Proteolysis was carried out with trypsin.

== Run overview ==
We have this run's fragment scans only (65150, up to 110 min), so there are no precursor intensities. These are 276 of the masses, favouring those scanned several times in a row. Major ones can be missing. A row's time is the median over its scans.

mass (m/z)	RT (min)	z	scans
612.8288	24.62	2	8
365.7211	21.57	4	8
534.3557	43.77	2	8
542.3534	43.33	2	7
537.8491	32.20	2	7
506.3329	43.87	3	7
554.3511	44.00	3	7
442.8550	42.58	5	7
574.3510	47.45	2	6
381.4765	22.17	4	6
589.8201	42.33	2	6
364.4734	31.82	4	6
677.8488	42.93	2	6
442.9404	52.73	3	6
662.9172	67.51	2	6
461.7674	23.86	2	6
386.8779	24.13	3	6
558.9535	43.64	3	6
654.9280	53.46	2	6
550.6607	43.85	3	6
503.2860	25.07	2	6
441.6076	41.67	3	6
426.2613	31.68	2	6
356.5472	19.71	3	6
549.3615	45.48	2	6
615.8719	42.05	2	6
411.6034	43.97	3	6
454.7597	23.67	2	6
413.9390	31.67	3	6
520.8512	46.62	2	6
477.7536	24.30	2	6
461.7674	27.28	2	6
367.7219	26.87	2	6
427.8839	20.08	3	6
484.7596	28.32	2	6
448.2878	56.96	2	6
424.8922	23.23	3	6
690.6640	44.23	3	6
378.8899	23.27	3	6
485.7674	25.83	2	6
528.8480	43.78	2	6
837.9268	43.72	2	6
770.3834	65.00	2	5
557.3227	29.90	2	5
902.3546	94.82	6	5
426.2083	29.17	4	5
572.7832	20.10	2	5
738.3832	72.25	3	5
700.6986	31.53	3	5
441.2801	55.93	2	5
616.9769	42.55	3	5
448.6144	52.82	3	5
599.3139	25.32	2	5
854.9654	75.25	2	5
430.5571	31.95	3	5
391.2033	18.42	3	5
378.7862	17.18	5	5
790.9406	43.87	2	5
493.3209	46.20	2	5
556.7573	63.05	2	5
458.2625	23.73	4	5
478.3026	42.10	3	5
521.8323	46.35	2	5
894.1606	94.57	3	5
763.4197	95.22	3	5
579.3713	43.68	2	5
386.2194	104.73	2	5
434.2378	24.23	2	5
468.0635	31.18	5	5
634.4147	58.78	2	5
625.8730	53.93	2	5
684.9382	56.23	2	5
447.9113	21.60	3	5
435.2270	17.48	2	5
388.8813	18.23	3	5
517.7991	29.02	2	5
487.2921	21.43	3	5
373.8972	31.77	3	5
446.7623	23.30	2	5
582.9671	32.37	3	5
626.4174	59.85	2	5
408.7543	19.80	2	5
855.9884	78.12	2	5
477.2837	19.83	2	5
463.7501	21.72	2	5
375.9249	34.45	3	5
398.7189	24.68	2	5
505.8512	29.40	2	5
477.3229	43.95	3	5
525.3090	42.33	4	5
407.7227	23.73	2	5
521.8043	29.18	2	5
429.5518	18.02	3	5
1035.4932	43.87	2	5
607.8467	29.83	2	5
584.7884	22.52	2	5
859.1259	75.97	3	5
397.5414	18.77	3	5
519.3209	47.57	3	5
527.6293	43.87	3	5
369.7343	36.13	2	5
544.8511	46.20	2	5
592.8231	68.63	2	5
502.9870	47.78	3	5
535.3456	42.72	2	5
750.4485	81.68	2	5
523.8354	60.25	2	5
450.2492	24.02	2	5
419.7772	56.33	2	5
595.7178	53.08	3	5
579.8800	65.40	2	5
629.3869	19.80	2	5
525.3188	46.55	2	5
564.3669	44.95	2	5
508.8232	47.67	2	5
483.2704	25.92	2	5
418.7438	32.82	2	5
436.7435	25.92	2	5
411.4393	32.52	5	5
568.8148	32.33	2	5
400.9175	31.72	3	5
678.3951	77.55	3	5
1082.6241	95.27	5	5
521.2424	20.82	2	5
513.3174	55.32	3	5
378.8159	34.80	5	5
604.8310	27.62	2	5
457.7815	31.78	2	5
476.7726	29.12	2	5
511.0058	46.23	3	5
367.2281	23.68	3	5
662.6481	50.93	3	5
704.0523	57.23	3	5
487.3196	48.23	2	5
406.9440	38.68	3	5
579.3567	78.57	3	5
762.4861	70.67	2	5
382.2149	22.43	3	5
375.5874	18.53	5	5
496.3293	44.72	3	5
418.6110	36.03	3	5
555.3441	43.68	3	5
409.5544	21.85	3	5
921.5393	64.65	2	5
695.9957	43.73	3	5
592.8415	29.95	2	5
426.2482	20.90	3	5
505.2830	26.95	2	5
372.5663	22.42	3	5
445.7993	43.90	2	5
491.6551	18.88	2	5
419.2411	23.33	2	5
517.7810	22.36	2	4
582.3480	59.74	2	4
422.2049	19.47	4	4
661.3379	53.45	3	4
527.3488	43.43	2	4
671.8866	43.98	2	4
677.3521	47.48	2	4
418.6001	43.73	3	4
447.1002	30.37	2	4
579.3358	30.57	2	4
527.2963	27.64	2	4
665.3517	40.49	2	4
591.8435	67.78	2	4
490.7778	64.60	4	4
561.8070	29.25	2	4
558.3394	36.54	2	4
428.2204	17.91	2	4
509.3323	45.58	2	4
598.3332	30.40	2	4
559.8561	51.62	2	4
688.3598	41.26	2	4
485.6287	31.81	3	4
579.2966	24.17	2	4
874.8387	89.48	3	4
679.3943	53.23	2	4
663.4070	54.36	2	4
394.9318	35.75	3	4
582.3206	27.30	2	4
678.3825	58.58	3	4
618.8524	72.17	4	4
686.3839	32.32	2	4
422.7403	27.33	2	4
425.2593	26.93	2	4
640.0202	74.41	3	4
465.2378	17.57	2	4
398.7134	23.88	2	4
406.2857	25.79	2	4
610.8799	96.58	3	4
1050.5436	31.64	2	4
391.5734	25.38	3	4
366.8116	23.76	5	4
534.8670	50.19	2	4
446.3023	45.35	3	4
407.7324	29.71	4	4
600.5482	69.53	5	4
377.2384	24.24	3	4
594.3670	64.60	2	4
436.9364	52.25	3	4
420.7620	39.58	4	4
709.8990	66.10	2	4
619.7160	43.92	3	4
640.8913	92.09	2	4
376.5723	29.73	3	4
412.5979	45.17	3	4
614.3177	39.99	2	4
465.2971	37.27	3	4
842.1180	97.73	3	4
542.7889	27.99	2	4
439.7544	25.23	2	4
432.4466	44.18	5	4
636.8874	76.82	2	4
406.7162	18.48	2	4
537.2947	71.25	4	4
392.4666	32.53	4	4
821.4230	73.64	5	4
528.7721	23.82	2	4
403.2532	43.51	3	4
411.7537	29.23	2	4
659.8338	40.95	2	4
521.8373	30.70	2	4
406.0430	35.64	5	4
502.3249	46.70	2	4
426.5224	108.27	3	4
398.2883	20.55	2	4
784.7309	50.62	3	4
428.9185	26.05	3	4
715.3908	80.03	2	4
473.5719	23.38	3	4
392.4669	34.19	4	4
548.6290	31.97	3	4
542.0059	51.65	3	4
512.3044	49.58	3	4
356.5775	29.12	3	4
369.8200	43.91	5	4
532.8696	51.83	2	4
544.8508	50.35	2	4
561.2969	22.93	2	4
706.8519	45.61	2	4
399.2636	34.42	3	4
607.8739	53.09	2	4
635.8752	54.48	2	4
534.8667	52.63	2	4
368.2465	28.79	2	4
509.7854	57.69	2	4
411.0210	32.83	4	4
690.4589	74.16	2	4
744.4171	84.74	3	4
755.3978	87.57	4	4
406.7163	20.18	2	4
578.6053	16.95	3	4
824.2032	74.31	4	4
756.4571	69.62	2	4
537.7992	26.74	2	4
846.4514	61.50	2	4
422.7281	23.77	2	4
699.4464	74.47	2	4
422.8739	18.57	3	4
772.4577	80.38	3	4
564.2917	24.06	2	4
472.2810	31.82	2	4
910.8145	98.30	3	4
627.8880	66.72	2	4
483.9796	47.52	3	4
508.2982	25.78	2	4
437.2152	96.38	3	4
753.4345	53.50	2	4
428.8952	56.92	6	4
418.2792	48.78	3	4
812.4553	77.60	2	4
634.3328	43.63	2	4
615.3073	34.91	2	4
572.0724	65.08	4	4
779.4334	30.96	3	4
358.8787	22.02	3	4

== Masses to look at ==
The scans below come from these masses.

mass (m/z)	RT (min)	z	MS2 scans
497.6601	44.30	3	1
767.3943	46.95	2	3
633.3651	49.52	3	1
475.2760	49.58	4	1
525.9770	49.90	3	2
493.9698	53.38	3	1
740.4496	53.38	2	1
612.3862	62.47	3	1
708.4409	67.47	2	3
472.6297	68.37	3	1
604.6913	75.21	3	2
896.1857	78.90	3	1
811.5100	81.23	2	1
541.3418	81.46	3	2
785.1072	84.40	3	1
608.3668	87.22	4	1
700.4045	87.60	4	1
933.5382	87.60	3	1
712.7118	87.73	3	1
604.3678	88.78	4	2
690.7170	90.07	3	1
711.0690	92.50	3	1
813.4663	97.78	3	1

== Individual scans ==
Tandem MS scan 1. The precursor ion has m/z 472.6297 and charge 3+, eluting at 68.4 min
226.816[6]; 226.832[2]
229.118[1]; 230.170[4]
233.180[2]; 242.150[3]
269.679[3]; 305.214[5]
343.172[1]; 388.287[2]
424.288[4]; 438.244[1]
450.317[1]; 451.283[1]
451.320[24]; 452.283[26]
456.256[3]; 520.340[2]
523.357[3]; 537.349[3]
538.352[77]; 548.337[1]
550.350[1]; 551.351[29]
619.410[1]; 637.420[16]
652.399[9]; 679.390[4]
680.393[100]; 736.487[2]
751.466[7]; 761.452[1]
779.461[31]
Marked peaks: 229.118 [int VE], 269.679 [y_2++], 305.214 [intact tag], 424.288 [a_1], 451.320 [y_1], 452.283 [b_1], 520.340 [y_2-H2O], 523.357 [a_2], 538.352 [y_2], 551.351 [b_2], 619.410 [y_3-H2O], 637.420 [y_3], 652.399 [a_3], 680.393 [b_3], 736.487 [y_4], 751.466 [a_4], 761.452 [b_4-H2O], 779.461 [b_4]
Candidates, best first:
1. (+304.21)-FVEVVSK(+304.21): 99%

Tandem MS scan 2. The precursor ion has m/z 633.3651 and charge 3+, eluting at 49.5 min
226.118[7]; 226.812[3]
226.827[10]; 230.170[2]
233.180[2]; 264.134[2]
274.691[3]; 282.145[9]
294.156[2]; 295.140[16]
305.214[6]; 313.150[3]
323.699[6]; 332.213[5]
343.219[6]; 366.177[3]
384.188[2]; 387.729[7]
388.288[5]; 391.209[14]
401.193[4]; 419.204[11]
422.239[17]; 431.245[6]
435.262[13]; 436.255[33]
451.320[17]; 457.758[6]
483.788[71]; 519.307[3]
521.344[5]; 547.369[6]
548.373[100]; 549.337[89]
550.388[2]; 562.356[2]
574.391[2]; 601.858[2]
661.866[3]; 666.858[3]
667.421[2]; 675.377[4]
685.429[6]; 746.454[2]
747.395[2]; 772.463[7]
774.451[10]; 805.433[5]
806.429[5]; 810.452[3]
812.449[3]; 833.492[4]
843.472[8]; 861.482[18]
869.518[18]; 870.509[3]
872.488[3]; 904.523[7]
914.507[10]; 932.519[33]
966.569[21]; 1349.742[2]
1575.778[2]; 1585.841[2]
Marked peaks: 226.118 [int PQ], 264.134 [int PPS-H2O], 274.691 [y_2++], 282.145 [int PPS], 295.140 [int PQS-H2O], 305.214 [intact tag], 313.150 [int PQS], 343.219 [y_3++], 384.188 [int PQSA], 419.204 [int PPSH], 435.262 [y_5++], 436.255 [b_1], 451.320 [y_1], 483.788 [y_6++], 519.307 [y_7++], 521.344 [a_2], 548.373 [y_2], 549.337 [b_2], 666.858 [b_10-H2O++], 667.421 [y_3-H2O], 675.377 [y_10++], 685.429 [y_3], 746.454 [a_4], 772.463 [y_4], 774.451 [b_4], 833.492 [a_5], 843.472 [b_5-H2O], 861.482 [b_5], 869.518 [y_5], 904.523 [a_6], 914.507 [b_6-H2O], 932.519 [b_6], 966.569 [y_6], 1349.742 [y_10]
Candidates, best first:
1. (+304.21)-MLPQSAPPSHPK(+304.21): 99%

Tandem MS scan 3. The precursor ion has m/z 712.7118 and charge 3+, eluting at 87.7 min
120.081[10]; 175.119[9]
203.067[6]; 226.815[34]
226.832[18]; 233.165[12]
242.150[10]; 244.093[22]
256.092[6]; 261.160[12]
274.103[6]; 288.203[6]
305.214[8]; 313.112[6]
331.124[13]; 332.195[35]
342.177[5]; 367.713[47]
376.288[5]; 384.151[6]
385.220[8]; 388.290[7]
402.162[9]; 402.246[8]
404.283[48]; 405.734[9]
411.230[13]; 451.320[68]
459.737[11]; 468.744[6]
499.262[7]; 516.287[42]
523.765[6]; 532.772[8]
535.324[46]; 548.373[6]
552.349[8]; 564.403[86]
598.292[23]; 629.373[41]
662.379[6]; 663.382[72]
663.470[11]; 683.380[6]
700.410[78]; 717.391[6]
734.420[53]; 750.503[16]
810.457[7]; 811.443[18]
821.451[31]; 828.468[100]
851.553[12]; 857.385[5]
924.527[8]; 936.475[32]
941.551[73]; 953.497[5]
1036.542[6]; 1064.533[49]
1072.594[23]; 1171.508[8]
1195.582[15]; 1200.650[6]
Marked peaks: 175.119 [y_1], 203.067 [int SD], 242.150 [int LQ], 244.093 [int DQ], 256.092 [int ASD-H2O], 274.103 [int ASD], 288.203 [y_2], 305.214 [intact tag], 313.112 [int SDQ-H2O], 331.124 [int SDQ], 342.177 [int INN], 376.288 [a_1], 385.220 [y_3-NH3], 402.162 [int QASD], 402.246 [y_3], 404.283 [b_1], 499.262 [y_4-NH3], 516.287 [y_4], 535.324 [b_2], 629.373 [y_5], 663.382 [b_3], 683.380 [y_6-NH3], 700.410 [y_6], 717.391 [b_4-NH3], 734.420 [b_4], 811.443 [y_7-NH3], 821.451 [b_5], 828.468 [y_7], 924.527 [y_8-NH3], 936.475 [b_6], 941.551 [y_8], 1036.542 [a_7], 1064.533 [b_7], 1072.594 [y_9], 1195.582 [b_8], 1200.650 [y_10]
Candidates, best first:
1. (+304.21)-VMQASDQMLQAINNLR: 99%

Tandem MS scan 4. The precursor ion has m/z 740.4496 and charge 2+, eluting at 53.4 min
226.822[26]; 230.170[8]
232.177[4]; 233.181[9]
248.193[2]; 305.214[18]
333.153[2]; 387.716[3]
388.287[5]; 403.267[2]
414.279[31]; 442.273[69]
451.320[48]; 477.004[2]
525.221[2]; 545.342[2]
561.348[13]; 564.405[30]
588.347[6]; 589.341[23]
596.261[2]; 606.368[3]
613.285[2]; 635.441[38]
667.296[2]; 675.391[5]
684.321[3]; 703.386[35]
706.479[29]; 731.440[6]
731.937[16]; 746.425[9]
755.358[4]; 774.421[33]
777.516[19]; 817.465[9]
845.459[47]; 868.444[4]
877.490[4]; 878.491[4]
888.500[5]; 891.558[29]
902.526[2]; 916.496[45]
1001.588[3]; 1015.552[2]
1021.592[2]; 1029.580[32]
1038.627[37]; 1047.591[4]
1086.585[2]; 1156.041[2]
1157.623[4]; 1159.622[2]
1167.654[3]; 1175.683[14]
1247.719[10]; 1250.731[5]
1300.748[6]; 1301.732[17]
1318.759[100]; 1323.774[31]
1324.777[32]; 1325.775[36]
Marked peaks: 305.214 [intact tag], 333.153 [int FNA], 387.716 [b_4++], 414.279 [a_1], 442.273 [b_1], 451.320 [y_1], 561.348 [a_2], 564.405 [y_2], 589.341 [b_2], 635.441 [y_3], 675.391 [a_3], 703.386 [b_3], 706.479 [y_4], 731.440 [p-H2O++], 731.937 [p-NH3++], 746.425 [a_4], 774.421 [b_4], 777.516 [y_5], 817.465 [a_5], 845.459 [b_5], 888.500 [a_6], 891.558 [y_6], 916.496 [b_6], 1001.588 [a_7], 1021.592 [y_7-NH3], 1029.580 [b_7], 1038.627 [y_7]
Candidates, best first:
1. (+304.21)-HFNAAALK(+304.21): 99%

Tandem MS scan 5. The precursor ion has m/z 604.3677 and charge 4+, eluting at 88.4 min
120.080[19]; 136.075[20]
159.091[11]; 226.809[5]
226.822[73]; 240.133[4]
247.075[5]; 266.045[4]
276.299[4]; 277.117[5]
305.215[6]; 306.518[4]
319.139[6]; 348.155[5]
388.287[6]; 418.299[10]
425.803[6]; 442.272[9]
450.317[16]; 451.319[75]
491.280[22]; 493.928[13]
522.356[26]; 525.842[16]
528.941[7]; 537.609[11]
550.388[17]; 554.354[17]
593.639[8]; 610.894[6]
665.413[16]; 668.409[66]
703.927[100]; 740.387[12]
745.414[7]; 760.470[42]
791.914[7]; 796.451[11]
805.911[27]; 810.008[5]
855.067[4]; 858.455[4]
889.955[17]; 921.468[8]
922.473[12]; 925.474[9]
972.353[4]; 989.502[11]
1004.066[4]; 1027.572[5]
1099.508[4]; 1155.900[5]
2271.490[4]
Marked peaks: 247.075 [int MD], 305.215 [intact tag], 425.803 [b_2++], 451.319 [y_1], 525.842 [b_4++], 550.388 [y_2], 554.354 [b_5++], 610.894 [b_6++], 665.413 [y_3], 668.409 [b_7++], 703.927 [b_8++], 760.470 [b_9++], 796.451 [y_4], 810.008 [b_10++]
Candidates, best first:
1. (+304.21)-K(+304.21)LAEGLDALVMDVK(+304.21): 99%

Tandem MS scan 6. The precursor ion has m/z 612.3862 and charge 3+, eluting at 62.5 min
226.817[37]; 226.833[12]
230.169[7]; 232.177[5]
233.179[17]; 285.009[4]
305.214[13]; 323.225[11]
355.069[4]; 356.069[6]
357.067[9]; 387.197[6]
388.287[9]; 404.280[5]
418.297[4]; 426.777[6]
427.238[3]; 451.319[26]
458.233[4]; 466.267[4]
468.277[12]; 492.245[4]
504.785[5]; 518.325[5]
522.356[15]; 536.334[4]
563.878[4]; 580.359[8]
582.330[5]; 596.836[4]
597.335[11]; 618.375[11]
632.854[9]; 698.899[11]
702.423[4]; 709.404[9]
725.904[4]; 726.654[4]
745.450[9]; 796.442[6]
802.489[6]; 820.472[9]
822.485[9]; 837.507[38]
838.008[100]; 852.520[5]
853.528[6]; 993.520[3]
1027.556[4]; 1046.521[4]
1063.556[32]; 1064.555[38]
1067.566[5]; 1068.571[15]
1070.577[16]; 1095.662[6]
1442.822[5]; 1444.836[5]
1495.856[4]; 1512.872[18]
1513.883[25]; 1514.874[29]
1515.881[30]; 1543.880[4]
Marked peaks: 305.214 [intact tag], 451.319 [y_1], 468.277 [b_1], 563.878 [b_4++], 580.359 [y_2], 709.404 [y_3], 822.485 [y_4]
Candidates, best first:
1. (+304.21)-YLK(+304.21)LEEK(+304.21): 80%

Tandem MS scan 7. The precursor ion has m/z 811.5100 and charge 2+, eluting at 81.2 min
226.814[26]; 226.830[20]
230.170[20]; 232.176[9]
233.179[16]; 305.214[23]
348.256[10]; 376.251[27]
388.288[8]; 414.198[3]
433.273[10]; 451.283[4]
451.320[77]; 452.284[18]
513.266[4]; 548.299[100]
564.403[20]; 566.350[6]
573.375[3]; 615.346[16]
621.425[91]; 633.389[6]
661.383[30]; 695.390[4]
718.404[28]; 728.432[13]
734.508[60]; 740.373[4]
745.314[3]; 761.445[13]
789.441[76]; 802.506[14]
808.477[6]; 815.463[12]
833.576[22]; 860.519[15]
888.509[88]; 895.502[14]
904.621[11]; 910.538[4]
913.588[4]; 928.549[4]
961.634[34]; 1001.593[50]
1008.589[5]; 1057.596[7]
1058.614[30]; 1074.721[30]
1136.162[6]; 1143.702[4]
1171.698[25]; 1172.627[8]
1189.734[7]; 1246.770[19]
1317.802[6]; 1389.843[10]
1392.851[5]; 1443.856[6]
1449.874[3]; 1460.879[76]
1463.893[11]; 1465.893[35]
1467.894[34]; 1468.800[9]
Marked peaks: 305.214 [intact tag], 348.256 [a_1], 376.251 [b_1], 433.273 [b_2], 451.320 [y_1], 548.299 [b_3], 564.403 [y_2], 621.425 [y_3], 633.389 [a_4], 661.383 [b_4], 718.404 [b_5], 734.508 [y_4], 761.445 [a_6], 789.441 [b_6], 802.506 [p-H2O++], 833.576 [y_5], 860.519 [a_7], 888.509 [b_7], 904.621 [y_6], 961.634 [y_7], 1001.593 [b_8], 1058.614 [b_9], 1074.721 [y_8], 1143.702 [a_10], 1171.698 [b_10], 1246.770 [y_10]
Candidates, best first:
1. (+304.21)-AGDIGAVIGLK(+304.21): 99%

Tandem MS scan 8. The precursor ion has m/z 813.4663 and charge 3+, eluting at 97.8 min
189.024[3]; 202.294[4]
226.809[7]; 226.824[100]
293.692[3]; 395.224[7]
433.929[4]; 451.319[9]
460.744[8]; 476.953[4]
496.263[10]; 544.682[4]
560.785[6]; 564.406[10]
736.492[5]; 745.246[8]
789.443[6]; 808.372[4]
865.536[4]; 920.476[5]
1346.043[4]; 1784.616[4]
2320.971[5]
Marked peaks: 451.319 [y_1], 564.406 [y_2], 736.492 [y_4], 789.443 [b_4], 865.536 [y_5], 920.476 [b_5]
Candidates, best first:
1. (+304.21)-IDQQMAEAVGILETALK(+304.21): 90%

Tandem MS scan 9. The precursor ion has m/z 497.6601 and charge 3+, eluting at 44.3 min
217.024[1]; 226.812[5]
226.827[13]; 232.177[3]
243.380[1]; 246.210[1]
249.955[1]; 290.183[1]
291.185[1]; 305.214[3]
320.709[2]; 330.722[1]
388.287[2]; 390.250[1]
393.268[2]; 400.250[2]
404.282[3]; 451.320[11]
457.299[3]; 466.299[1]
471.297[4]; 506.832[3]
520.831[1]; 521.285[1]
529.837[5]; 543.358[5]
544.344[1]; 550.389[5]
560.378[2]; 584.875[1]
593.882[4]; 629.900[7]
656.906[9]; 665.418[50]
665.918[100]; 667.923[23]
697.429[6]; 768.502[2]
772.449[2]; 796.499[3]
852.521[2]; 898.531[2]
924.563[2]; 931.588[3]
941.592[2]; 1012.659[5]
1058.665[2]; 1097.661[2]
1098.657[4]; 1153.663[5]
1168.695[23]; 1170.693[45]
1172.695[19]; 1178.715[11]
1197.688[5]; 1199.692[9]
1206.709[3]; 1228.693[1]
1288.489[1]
Marked peaks: 305.214 [intact tag], 320.709 [b_3-NH3++], 404.282 [b_1], 451.320 [y_1], 466.299 [y_6++], 471.297 [b_6++], 520.831 [b_7++], 543.358 [b_2-NH3], 544.344 [y_7++], 550.389 [y_2], 560.378 [b_2], 697.429 [b_4-NH3], 796.499 [b_5-NH3], 924.563 [b_6-NH3], 931.588 [y_6], 941.592 [b_6]
Candidates, best first:
1. (+304.21)-VRPGVQVK(+304.21): 90%

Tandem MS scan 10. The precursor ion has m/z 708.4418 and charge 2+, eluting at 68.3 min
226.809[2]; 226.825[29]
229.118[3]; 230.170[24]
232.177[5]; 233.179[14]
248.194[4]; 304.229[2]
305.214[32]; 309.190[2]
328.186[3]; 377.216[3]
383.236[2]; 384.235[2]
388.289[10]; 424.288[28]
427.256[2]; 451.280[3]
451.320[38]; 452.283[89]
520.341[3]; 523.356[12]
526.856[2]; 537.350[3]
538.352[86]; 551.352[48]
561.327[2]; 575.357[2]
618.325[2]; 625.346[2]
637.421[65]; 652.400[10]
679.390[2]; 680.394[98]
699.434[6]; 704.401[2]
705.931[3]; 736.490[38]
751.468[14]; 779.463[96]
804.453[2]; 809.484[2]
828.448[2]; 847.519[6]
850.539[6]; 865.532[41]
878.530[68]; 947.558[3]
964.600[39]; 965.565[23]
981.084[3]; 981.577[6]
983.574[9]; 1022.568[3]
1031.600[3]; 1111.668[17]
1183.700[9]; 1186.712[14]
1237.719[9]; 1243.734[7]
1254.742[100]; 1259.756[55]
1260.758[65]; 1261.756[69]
The same neutral mass as scan 1, at another charge and at about the same time. Shared peaks include that scan's b_1, b_2, b_3, b_4, y_1, y_2, y_3 and y_4.
Marked peaks: 229.118 [int VE], 305.214 [intact tag], 328.186 [int VEV], 424.288 [a_1], 427.256 [int VEVV], 451.320 [y_1], 452.283 [b_1], 520.341 [y_2-H2O], 523.356 [a_2], 538.352 [y_2], 551.352 [b_2], 637.421 [y_3], 652.400 [a_3], 680.394 [b_3], 699.434 [p-H2O++], 736.490 [y_4], 751.468 [a_4], 779.463 [b_4], 847.519 [y_5-H2O], 850.539 [a_5], 865.532 [y_5], 878.530 [b_5], 947.558 [b_6-H2O], 964.600 [y_6], 965.565 [b_6]
Candidates, best first:
1. (+304.21)-FVEVVSK(+304.21): 99%

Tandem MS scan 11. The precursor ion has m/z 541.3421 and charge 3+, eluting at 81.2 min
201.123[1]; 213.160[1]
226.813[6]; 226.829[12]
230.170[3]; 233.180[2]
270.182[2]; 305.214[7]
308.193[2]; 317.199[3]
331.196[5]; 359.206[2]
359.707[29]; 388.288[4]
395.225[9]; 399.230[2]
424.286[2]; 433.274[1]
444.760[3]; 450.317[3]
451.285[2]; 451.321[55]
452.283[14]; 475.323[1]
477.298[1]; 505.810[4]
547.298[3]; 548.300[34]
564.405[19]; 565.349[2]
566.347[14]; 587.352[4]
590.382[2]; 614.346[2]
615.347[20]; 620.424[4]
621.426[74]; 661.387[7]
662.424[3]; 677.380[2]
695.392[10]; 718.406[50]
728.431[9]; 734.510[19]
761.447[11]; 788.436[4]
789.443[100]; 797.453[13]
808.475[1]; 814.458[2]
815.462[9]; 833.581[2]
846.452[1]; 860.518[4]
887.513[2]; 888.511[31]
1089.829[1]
The same neutral mass as scan 7, at another charge and at about the same time. Recurring here: scan 7's b_5, b_6, b_7, y_1, y_2, y_3, y_4 and y_5.
Marked peaks: 213.160 [int VI], 270.182 [int VIG], 305.214 [intact tag], 433.274 [b_2], 451.321 [y_1], 548.300 [b_3], 564.405 [y_2], 621.426 [y_3], 661.387 [b_4], 718.406 [b_5], 734.510 [y_4], 761.447 [a_6], 789.443 [b_6], 833.581 [y_5], 860.518 [a_7], 888.511 [b_7]
Candidates, best first:
1. (+304.21)-AGDIGAVIGLK(+304.21): 99%

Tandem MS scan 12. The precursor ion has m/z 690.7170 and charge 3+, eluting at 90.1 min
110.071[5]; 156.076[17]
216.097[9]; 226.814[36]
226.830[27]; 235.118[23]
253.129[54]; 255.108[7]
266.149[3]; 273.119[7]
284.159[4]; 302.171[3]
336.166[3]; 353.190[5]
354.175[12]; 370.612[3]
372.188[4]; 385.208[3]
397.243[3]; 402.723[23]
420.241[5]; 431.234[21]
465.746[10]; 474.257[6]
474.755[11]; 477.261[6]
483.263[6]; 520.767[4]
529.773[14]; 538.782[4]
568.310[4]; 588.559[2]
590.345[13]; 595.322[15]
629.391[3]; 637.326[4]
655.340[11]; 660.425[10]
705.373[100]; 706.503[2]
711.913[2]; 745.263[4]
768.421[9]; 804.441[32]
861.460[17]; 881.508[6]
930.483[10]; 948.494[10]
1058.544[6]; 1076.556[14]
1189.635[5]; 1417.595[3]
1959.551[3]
Marked peaks: 110.071 [imm. H], 156.076 [y_1], 216.097 [int SQ], 235.118 [y_2-H2O], 253.129 [y_2], 255.108 [int GSQ-H2O], 273.119 [int GSQ], 284.159 [int LST-H2O], 302.171 [int LST], 336.166 [y_3-H2O], 354.175 [y_3], 372.188 [int VGSQ], 385.208 [int GLDV], 420.241 [b_1], 477.261 [b_2], 568.310 [y_5], 590.345 [b_3], 637.326 [y_6-H2O], 655.340 [y_6], 705.373 [b_4], 768.421 [y_7], 804.441 [b_5], 861.460 [b_6], 881.508 [y_8], 930.483 [b_7-H2O], 948.494 [b_7], 1058.544 [b_8-H2O], 1076.556 [b_8], 1189.635 [b_9]
Candidates, best first:
1. (+304.21)-DGLDVGSQLLLSTLTPH: 99%

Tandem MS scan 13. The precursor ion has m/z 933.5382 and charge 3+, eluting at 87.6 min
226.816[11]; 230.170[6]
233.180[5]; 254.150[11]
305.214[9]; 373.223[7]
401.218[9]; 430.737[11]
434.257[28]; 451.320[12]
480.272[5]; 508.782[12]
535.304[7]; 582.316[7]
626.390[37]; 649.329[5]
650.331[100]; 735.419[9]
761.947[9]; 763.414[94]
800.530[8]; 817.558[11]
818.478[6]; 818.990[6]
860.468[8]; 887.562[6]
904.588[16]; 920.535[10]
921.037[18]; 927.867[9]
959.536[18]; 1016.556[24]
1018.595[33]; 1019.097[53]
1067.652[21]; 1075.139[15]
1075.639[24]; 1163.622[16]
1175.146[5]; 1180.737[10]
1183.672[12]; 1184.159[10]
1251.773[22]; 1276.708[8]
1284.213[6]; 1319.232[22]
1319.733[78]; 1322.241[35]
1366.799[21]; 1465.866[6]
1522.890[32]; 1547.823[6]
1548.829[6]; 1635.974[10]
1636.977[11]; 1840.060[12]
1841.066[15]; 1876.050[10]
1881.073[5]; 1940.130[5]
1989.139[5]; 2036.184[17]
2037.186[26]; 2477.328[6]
Marked peaks: 254.150 [int PVG], 305.214 [intact tag], 401.218 [int PVGF], 434.257 [b_1], 451.320 [y_1], 535.304 [b_2], 626.390 [y_8++], 650.331 [b_3], 735.419 [a_4], 761.947 [y_11++], 763.414 [b_4], 800.530 [y_4-NH3], 817.558 [y_4], 860.468 [b_5], 887.562 [y_5-NH3], 904.588 [y_5], 920.535 [y_14++], 921.037 [y_14++ iso1], 927.867 [p-NH3+++], 959.536 [b_6], 1016.556 [b_7], 1018.595 [y_16++], 1019.097 [y_16++ iso1], 1067.652 [y_6], 1075.139 [y_17++], 1075.639 [y_17++ iso1], 1163.622 [b_8], 1180.737 [y_7], 1251.773 [y_8], 1276.708 [b_9], 1366.799 [y_9], 1465.866 [y_10], 1522.890 [y_11], 1547.823 [b_12], 1548.829 [b_12 iso1], 1635.974 [y_12], 1636.977 [y_12 iso1], 1840.060 [y_14], 1841.066 [y_14 iso1], 2036.184 [y_16], 2037.186 [y_16 iso1]
Candidates, best first:
1. (+304.21)-ETDLPVGFIGVDALYSPIRK(+304.21): 99%

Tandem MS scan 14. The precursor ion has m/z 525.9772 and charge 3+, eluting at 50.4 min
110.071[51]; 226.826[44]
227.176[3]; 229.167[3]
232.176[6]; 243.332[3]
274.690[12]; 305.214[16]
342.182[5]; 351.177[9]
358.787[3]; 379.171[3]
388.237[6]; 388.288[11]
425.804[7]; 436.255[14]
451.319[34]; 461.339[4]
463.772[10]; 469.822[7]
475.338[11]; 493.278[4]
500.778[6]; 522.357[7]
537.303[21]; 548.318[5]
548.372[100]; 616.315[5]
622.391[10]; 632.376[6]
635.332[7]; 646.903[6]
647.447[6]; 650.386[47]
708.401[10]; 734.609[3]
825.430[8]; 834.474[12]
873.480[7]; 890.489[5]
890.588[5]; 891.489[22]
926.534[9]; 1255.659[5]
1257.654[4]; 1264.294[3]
Marked peaks: 110.071 [imm. H], 274.690 [y_2++], 305.214 [intact tag], 379.171 [int PSGH], 436.255 [b_1], 451.319 [y_1], 463.772 [y_6++], 537.303 [b_2], 548.372 [y_2], 622.391 [a_3], 632.376 [b_3-H2O], 650.386 [b_3], 834.474 [b_5], 873.480 [b_6-H2O], 891.489 [b_6], 926.534 [y_6]
Candidates, best first:
1. (+304.21)-MTLPSGHPK(+304.21): 99%

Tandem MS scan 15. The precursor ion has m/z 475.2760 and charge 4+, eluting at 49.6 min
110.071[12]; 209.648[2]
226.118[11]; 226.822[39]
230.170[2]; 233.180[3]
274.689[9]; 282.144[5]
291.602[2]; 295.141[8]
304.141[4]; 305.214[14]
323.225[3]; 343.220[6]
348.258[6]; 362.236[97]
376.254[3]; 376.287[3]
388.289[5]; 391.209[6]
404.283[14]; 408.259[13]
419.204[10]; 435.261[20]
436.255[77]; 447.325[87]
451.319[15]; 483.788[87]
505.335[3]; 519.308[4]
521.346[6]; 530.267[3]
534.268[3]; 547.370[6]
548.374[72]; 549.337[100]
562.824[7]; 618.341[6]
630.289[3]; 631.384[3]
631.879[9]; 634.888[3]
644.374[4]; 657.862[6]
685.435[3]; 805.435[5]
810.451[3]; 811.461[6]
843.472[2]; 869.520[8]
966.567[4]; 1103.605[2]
The same neutral mass as scan 2, in a different charge state and at about the same time. Shared peaks include that scan's y_2++, y_3, y_3++, y_5, y_5++, y_6, y_6++ and y_7++.
Marked peaks: 110.071 [imm. H], 226.118 [int PQ], 274.689 [y_2++], 282.144 [int PPS], 305.214 [intact tag], 343.220 [y_3++], 408.259 [a_1], 419.204 [int PPSH], 435.261 [y_5++], 436.255 [b_1], 451.319 [y_1], 483.788 [y_6++], 519.308 [y_7++], 521.346 [a_2], 548.374 [y_2], 549.337 [b_2], 562.824 [y_8++], 618.341 [y_9-NH3++], 685.435 [y_3], 843.472 [b_5-H2O], 869.520 [y_5], 966.567 [y_6]
Candidates, best first:
1. (+304.21)-MLPQSAPPSHPK(+304.21): 99%

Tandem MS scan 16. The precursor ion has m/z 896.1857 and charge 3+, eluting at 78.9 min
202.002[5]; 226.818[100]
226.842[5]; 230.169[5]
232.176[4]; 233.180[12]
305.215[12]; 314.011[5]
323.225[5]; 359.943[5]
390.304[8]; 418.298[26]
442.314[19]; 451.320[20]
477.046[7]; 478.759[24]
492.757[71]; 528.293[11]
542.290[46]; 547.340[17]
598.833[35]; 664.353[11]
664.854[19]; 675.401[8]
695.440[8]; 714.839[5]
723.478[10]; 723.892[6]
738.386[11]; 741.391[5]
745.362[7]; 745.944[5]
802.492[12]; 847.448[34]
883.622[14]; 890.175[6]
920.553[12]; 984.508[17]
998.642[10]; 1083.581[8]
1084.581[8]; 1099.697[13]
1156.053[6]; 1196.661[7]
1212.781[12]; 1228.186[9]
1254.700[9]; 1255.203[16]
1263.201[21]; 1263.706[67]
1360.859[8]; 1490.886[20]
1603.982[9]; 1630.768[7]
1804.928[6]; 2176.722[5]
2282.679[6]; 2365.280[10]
Marked peaks: 305.215 [intact tag], 390.304 [a_1], 418.298 [b_1], 442.314 [y_2++], 451.320 [y_1], 492.757 [b_6++], 542.290 [b_7++], 547.340 [b_2], 598.833 [b_8++], 664.353 [b_9++], 675.401 [b_3], 745.944 [y_7++], 802.492 [y_8++], 847.448 [b_5], 883.622 [y_2], 890.175 [p-H2O+++], 920.553 [y_10++], 984.508 [b_6], 998.642 [y_3], 1083.581 [b_7], 1084.581 [b_7 iso1], 1099.697 [y_4], 1196.661 [b_8], 1212.781 [y_5], 1490.886 [y_7], 1603.982 [y_8]
Candidates, best first:
1. (+304.21)-IEQGDHVIMFLTDK(+304.21)K(+304.21): 99%

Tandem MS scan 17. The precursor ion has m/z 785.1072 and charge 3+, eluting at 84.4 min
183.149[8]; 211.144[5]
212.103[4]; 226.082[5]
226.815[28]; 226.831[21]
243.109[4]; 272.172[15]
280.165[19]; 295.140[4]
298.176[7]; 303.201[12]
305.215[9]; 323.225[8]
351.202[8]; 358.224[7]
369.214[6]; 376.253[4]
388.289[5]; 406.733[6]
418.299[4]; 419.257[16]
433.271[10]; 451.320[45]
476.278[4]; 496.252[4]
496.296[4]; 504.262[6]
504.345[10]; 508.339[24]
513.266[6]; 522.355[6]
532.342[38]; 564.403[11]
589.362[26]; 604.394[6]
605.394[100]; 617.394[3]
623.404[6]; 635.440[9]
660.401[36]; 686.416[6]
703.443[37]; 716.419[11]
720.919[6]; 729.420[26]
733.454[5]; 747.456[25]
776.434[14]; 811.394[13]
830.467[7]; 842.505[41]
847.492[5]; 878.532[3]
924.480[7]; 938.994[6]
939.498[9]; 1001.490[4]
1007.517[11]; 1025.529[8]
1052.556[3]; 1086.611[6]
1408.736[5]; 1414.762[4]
Marked peaks: 183.149 [int PI-CO], 211.144 [int PI], 243.109 [int NQ], 280.165 [int PIS-H2O], 298.176 [int PIS], 303.201 [y_3++], 305.215 [intact tag], 369.214 [int PISA], 419.257 [b_1], 451.320 [y_1], 476.278 [b_2], 508.339 [y_2], 589.362 [b_3], 605.394 [y_3], 660.401 [b_4], 716.419 [y_4-NH3], 733.454 [y_4], 811.394 [b_5], 830.467 [y_5-NH3], 847.492 [y_5], 924.480 [b_6], 1007.517 [b_7-H2O], 1025.529 [b_7]
Candidates, best first:
1. (+304.21)-NGLAC(+47.98)ITPISALNQPGK(+304.21): 90%

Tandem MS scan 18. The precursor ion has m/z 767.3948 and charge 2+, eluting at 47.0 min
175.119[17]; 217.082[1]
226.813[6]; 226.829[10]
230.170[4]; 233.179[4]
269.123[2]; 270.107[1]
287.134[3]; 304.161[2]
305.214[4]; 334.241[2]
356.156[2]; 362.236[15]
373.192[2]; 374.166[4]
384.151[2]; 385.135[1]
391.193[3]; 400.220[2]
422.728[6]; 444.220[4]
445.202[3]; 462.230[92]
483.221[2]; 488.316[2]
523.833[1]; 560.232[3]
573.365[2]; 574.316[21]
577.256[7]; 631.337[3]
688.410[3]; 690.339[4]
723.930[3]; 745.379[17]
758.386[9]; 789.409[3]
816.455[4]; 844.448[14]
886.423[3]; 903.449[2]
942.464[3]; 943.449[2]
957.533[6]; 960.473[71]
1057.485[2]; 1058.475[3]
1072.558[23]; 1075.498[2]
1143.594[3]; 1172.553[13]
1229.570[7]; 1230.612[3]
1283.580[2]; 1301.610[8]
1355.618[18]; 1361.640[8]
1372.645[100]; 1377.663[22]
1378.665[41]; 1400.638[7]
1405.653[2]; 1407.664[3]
Marked peaks: 175.119 [y_1], 217.082 [int SE], 270.107 [int PDG], 287.134 [y_2-NH3], 304.161 [y_2], 305.214 [intact tag], 334.241 [a_1], 362.236 [b_1], 374.166 [y_3-NH3], 384.151 [int PDGN], 391.193 [y_3], 444.220 [y_4-H2O], 445.202 [y_4-NH3], 462.230 [y_4], 483.221 [int PDGNV], 560.232 [y_5-NH3], 574.316 [b_3], 577.256 [y_5], 631.337 [b_4], 690.339 [y_6], 745.379 [b_5], 758.386 [p-H2O++], 789.409 [y_7], 816.455 [a_6], 844.448 [b_6], 886.423 [y_8-NH3], 903.449 [y_8], 942.464 [y_9-H2O], 943.449 [y_9-NH3], 957.533 [b_7], 960.473 [y_9], 1057.485 [y_10-H2O], 1058.475 [y_10-NH3], 1072.558 [b_8], 1075.498 [y_10], 1143.594 [b_9], 1172.553 [y_11]
Candidates, best first:
1. (+304.21)-GPDGNVLDASER: 99%

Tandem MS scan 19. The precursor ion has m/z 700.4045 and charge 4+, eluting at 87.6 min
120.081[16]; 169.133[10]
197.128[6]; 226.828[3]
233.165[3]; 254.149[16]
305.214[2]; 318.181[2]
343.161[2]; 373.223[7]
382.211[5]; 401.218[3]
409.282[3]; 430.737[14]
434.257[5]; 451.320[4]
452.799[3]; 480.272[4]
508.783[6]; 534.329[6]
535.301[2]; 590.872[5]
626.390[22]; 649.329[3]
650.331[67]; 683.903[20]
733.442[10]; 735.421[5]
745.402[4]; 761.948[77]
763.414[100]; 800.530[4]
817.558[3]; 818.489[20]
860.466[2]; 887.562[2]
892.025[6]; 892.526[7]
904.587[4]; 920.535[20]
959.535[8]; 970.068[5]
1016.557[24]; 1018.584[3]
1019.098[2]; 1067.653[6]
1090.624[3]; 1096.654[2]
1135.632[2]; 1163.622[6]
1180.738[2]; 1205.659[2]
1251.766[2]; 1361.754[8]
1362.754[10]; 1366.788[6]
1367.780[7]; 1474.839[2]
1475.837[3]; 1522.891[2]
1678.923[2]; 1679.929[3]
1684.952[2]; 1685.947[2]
Same neutral mass as scan 13, at another charge and at about the same time. The peaks in common include scan 13's y_6, y_7, y_8, y_8++, y_9, y_11, y_11++ and y_14++.
Marked peaks: 120.081 [imm. F], 169.133 [int PV-CO], 197.128 [int PV], 254.149 [int PVG], 305.214 [intact tag], 318.181 [int GFI], 343.161 [int GVDA], 401.218 [int PVGF], 409.282 [y_4++], 434.257 [b_1], 451.320 [y_1], 452.799 [y_5++], 534.329 [y_6++], 535.301 [b_2], 590.872 [y_7++], 626.390 [y_8++], 650.331 [b_3], 683.903 [y_9++], 733.442 [y_10++], 735.421 [a_4], 745.402 [b_4-H2O], 761.948 [y_11++], 763.414 [b_4], 800.530 [y_4-NH3], 817.558 [y_4], 818.489 [y_12++], 860.466 [b_5], 887.562 [y_5-NH3], 892.025 [y_13++], 892.526 [y_13++ iso1], 904.587 [y_5], 920.535 [y_14++], 959.535 [b_6], 970.068 [y_15++], 1016.557 [b_7], 1067.653 [y_6], 1135.632 [a_8], 1163.622 [b_8], 1180.738 [y_7], 1251.766 [y_8], 1366.788 [y_9], 1522.891 [y_11]
Candidates, best first:
1. (+304.21)-ETDLPVGFIGVDALYSPIRK(+304.21): 99%

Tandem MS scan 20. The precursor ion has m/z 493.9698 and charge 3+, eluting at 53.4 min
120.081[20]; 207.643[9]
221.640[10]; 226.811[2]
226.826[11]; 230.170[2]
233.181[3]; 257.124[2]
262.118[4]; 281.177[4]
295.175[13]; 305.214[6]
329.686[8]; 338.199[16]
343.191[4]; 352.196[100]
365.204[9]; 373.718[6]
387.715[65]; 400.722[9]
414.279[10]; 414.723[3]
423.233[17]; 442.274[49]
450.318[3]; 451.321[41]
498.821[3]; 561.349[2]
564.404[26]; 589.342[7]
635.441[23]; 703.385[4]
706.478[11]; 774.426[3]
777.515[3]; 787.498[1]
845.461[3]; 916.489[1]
The same neutral mass as scan 4, at another charge and at about the same time. The peaks in common include scan 4's b_4++, b_5, b_6, y_1, y_2, y_3, y_4 and y_5.
Marked peaks: 120.081 [imm. F], 221.640 [b_1++], 257.124 [int NAA], 262.118 [int FN], 295.175 [b_2++], 305.214 [intact tag], 343.191 [b_3-H2O++], 352.196 [b_3++], 387.715 [b_4++], 414.279 [a_1], 414.723 [b_5-NH3++], 423.233 [b_5++], 442.274 [b_1], 451.321 [y_1], 561.349 [a_2], 564.404 [y_2], 589.342 [b_2], 635.441 [y_3], 703.385 [b_3], 706.478 [y_4], 774.426 [b_4], 777.515 [y_5], 845.461 [b_5], 916.489 [b_6]
Candidates, best first:
1. (+304.21)-HFNAAALK(+304.21): 99%

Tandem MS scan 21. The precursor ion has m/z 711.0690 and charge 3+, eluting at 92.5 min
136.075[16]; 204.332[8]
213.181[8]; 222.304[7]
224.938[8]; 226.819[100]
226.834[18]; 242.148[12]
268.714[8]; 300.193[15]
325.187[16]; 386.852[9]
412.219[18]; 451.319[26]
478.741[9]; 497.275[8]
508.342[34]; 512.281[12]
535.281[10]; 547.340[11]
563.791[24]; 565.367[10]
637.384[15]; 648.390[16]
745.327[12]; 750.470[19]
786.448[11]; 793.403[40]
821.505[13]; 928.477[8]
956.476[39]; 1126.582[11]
Marked peaks: 136.075 [imm. Y], 242.148 [int IGA], 451.319 [y_1], 508.342 [y_2], 547.340 [b_2], 637.384 [y_3], 750.470 [y_4], 793.403 [b_4], 821.505 [y_5], 928.477 [a_5], 956.476 [b_5], 1126.582 [b_7]
Candidates, best first:
1. (+304.21)-EIMN(+0.98)YIGALALEGK(+304.21): 98%

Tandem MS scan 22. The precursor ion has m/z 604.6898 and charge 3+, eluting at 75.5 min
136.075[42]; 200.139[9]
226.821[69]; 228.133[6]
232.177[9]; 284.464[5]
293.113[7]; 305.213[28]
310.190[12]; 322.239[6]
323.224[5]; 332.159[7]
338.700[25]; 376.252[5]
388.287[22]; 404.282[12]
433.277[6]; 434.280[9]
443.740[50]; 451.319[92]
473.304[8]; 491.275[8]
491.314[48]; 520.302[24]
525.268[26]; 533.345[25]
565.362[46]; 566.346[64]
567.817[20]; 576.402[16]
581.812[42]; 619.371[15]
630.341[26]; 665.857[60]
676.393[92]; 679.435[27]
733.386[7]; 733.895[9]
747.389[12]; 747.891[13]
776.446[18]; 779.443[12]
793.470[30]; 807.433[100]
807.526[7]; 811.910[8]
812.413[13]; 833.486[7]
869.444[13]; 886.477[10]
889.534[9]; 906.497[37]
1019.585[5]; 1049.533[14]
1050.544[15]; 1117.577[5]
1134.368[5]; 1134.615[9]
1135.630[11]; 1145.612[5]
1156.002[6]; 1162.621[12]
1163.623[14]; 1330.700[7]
Marked peaks: 305.213 [intact tag], 451.319 [y_1], 520.302 [b_2], 566.346 [y_2], 619.371 [b_3], 676.393 [b_4], 679.435 [y_3], 776.446 [y_4-NH3], 779.443 [a_5], 793.470 [y_4], 807.433 [b_5], 889.534 [y_5-NH3], 906.497 [b_6], 1019.585 [b_7]
Candidates, best first:
1. (+304.21)-SQVGMVLNLDK(+304.21): 99%
Looks chimeric with: (+304.21)-RYFDYIPAYENLNK(+304.21), charge 4, m/z 604.33; its peaks: 565.362 [y_2], 886.477 [b_4], 1049.533 [b_5], 1162.621 [b_6], 1330.700 [b_8]

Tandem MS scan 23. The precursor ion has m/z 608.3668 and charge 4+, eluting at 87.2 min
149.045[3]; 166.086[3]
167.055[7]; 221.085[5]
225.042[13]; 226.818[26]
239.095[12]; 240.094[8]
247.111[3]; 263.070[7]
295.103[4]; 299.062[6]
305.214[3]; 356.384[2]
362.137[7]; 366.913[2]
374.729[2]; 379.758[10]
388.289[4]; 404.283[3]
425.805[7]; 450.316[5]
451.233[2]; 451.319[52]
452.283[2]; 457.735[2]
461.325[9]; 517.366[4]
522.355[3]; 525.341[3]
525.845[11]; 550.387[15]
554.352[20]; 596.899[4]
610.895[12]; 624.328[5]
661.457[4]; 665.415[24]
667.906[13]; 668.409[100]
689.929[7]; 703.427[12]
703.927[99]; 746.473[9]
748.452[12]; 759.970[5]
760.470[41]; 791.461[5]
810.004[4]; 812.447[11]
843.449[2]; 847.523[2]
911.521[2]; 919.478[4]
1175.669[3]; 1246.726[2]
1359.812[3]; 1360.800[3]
Relative to scan 5, the neutral mass is about 16.00 Da heavier. The peaks in common include scan 5's b_6++, b_7++, b_8++, b_9++, b_10++, y_1, y_2 and y_3. Moved by the same mass: scan 5's y_4 to 812.447.
Marked peaks: 247.111 [int VM(+15.99)], 263.070 [int M(+15.99)D], 305.214 [intact tag], 362.137 [int VM(+15.99)D], 425.805 [b_2++], 451.319 [y_1], 461.325 [b_3++], 525.845 [b_4++], 550.387 [y_2], 554.352 [b_5++], 610.895 [b_6++], 665.415 [y_3], 668.409 [b_7++], 703.927 [b_8++], 748.452 [y_4-CH4SO], 760.470 [b_9++], 810.004 [b_10++], 812.447 [y_4], 847.523 [y_5-CH4SO], 911.521 [y_5]
Candidates, best first:
1. (+304.21)-K(+304.21)LAEGLDALVM(+15.99)DVK(+304.21): 99%

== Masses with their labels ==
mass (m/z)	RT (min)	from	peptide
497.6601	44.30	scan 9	(+304.21)-VRPGVQVK(+304.21)
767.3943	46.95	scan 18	(+304.21)-GPDGNVLDASER
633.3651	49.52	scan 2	(+304.21)-MLPQSAPPSHPK(+304.21)
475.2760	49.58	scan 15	(+304.21)-MLPQSAPPSHPK(+304.21)
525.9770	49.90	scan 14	(+304.21)-MTLPSGHPK(+304.21)
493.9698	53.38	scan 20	(+304.21)-HFNAAALK(+304.21)
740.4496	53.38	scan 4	(+304.21)-HFNAAALK(+304.21)
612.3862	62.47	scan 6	(+304.21)-YLK(+304.21)LEEK(+304.21) (uncertain)
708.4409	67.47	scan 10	(+304.21)-FVEVVSK(+304.21)
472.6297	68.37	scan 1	(+304.21)-FVEVVSK(+304.21)
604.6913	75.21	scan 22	(+304.21)-SQVGMVLNLDK(+304.21)
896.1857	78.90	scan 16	(+304.21)-IEQGDHVIMFLTDK(+304.21)K(+304.21)
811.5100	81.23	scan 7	(+304.21)-AGDIGAVIGLK(+304.21)
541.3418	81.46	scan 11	(+304.21)-AGDIGAVIGLK(+304.21)
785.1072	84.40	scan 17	(+304.21)-NGLAC(+47.98)ITPISALNQPGK(+304.21)
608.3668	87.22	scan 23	(+304.21)-K(+304.21)LAEGLDALVM(+15.99)DVK(+304.21)
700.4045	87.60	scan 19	(+304.21)-ETDLPVGFIGVDALYSPIRK(+304.21)
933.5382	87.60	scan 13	(+304.21)-ETDLPVGFIGVDALYSPIRK(+304.21)
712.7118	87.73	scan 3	(+304.21)-VMQASDQMLQAINNLR
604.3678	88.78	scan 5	(+304.21)-K(+304.21)LAEGLDALVMDVK(+304.21)
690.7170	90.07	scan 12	(+304.21)-DGLDVGSQLLLSTLTPH
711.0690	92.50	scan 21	(+304.21)-EIMN(+0.98)YIGALALEGK(+304.21)
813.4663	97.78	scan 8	(+304.21)-IDQQMAEAVGILETALK(+304.21)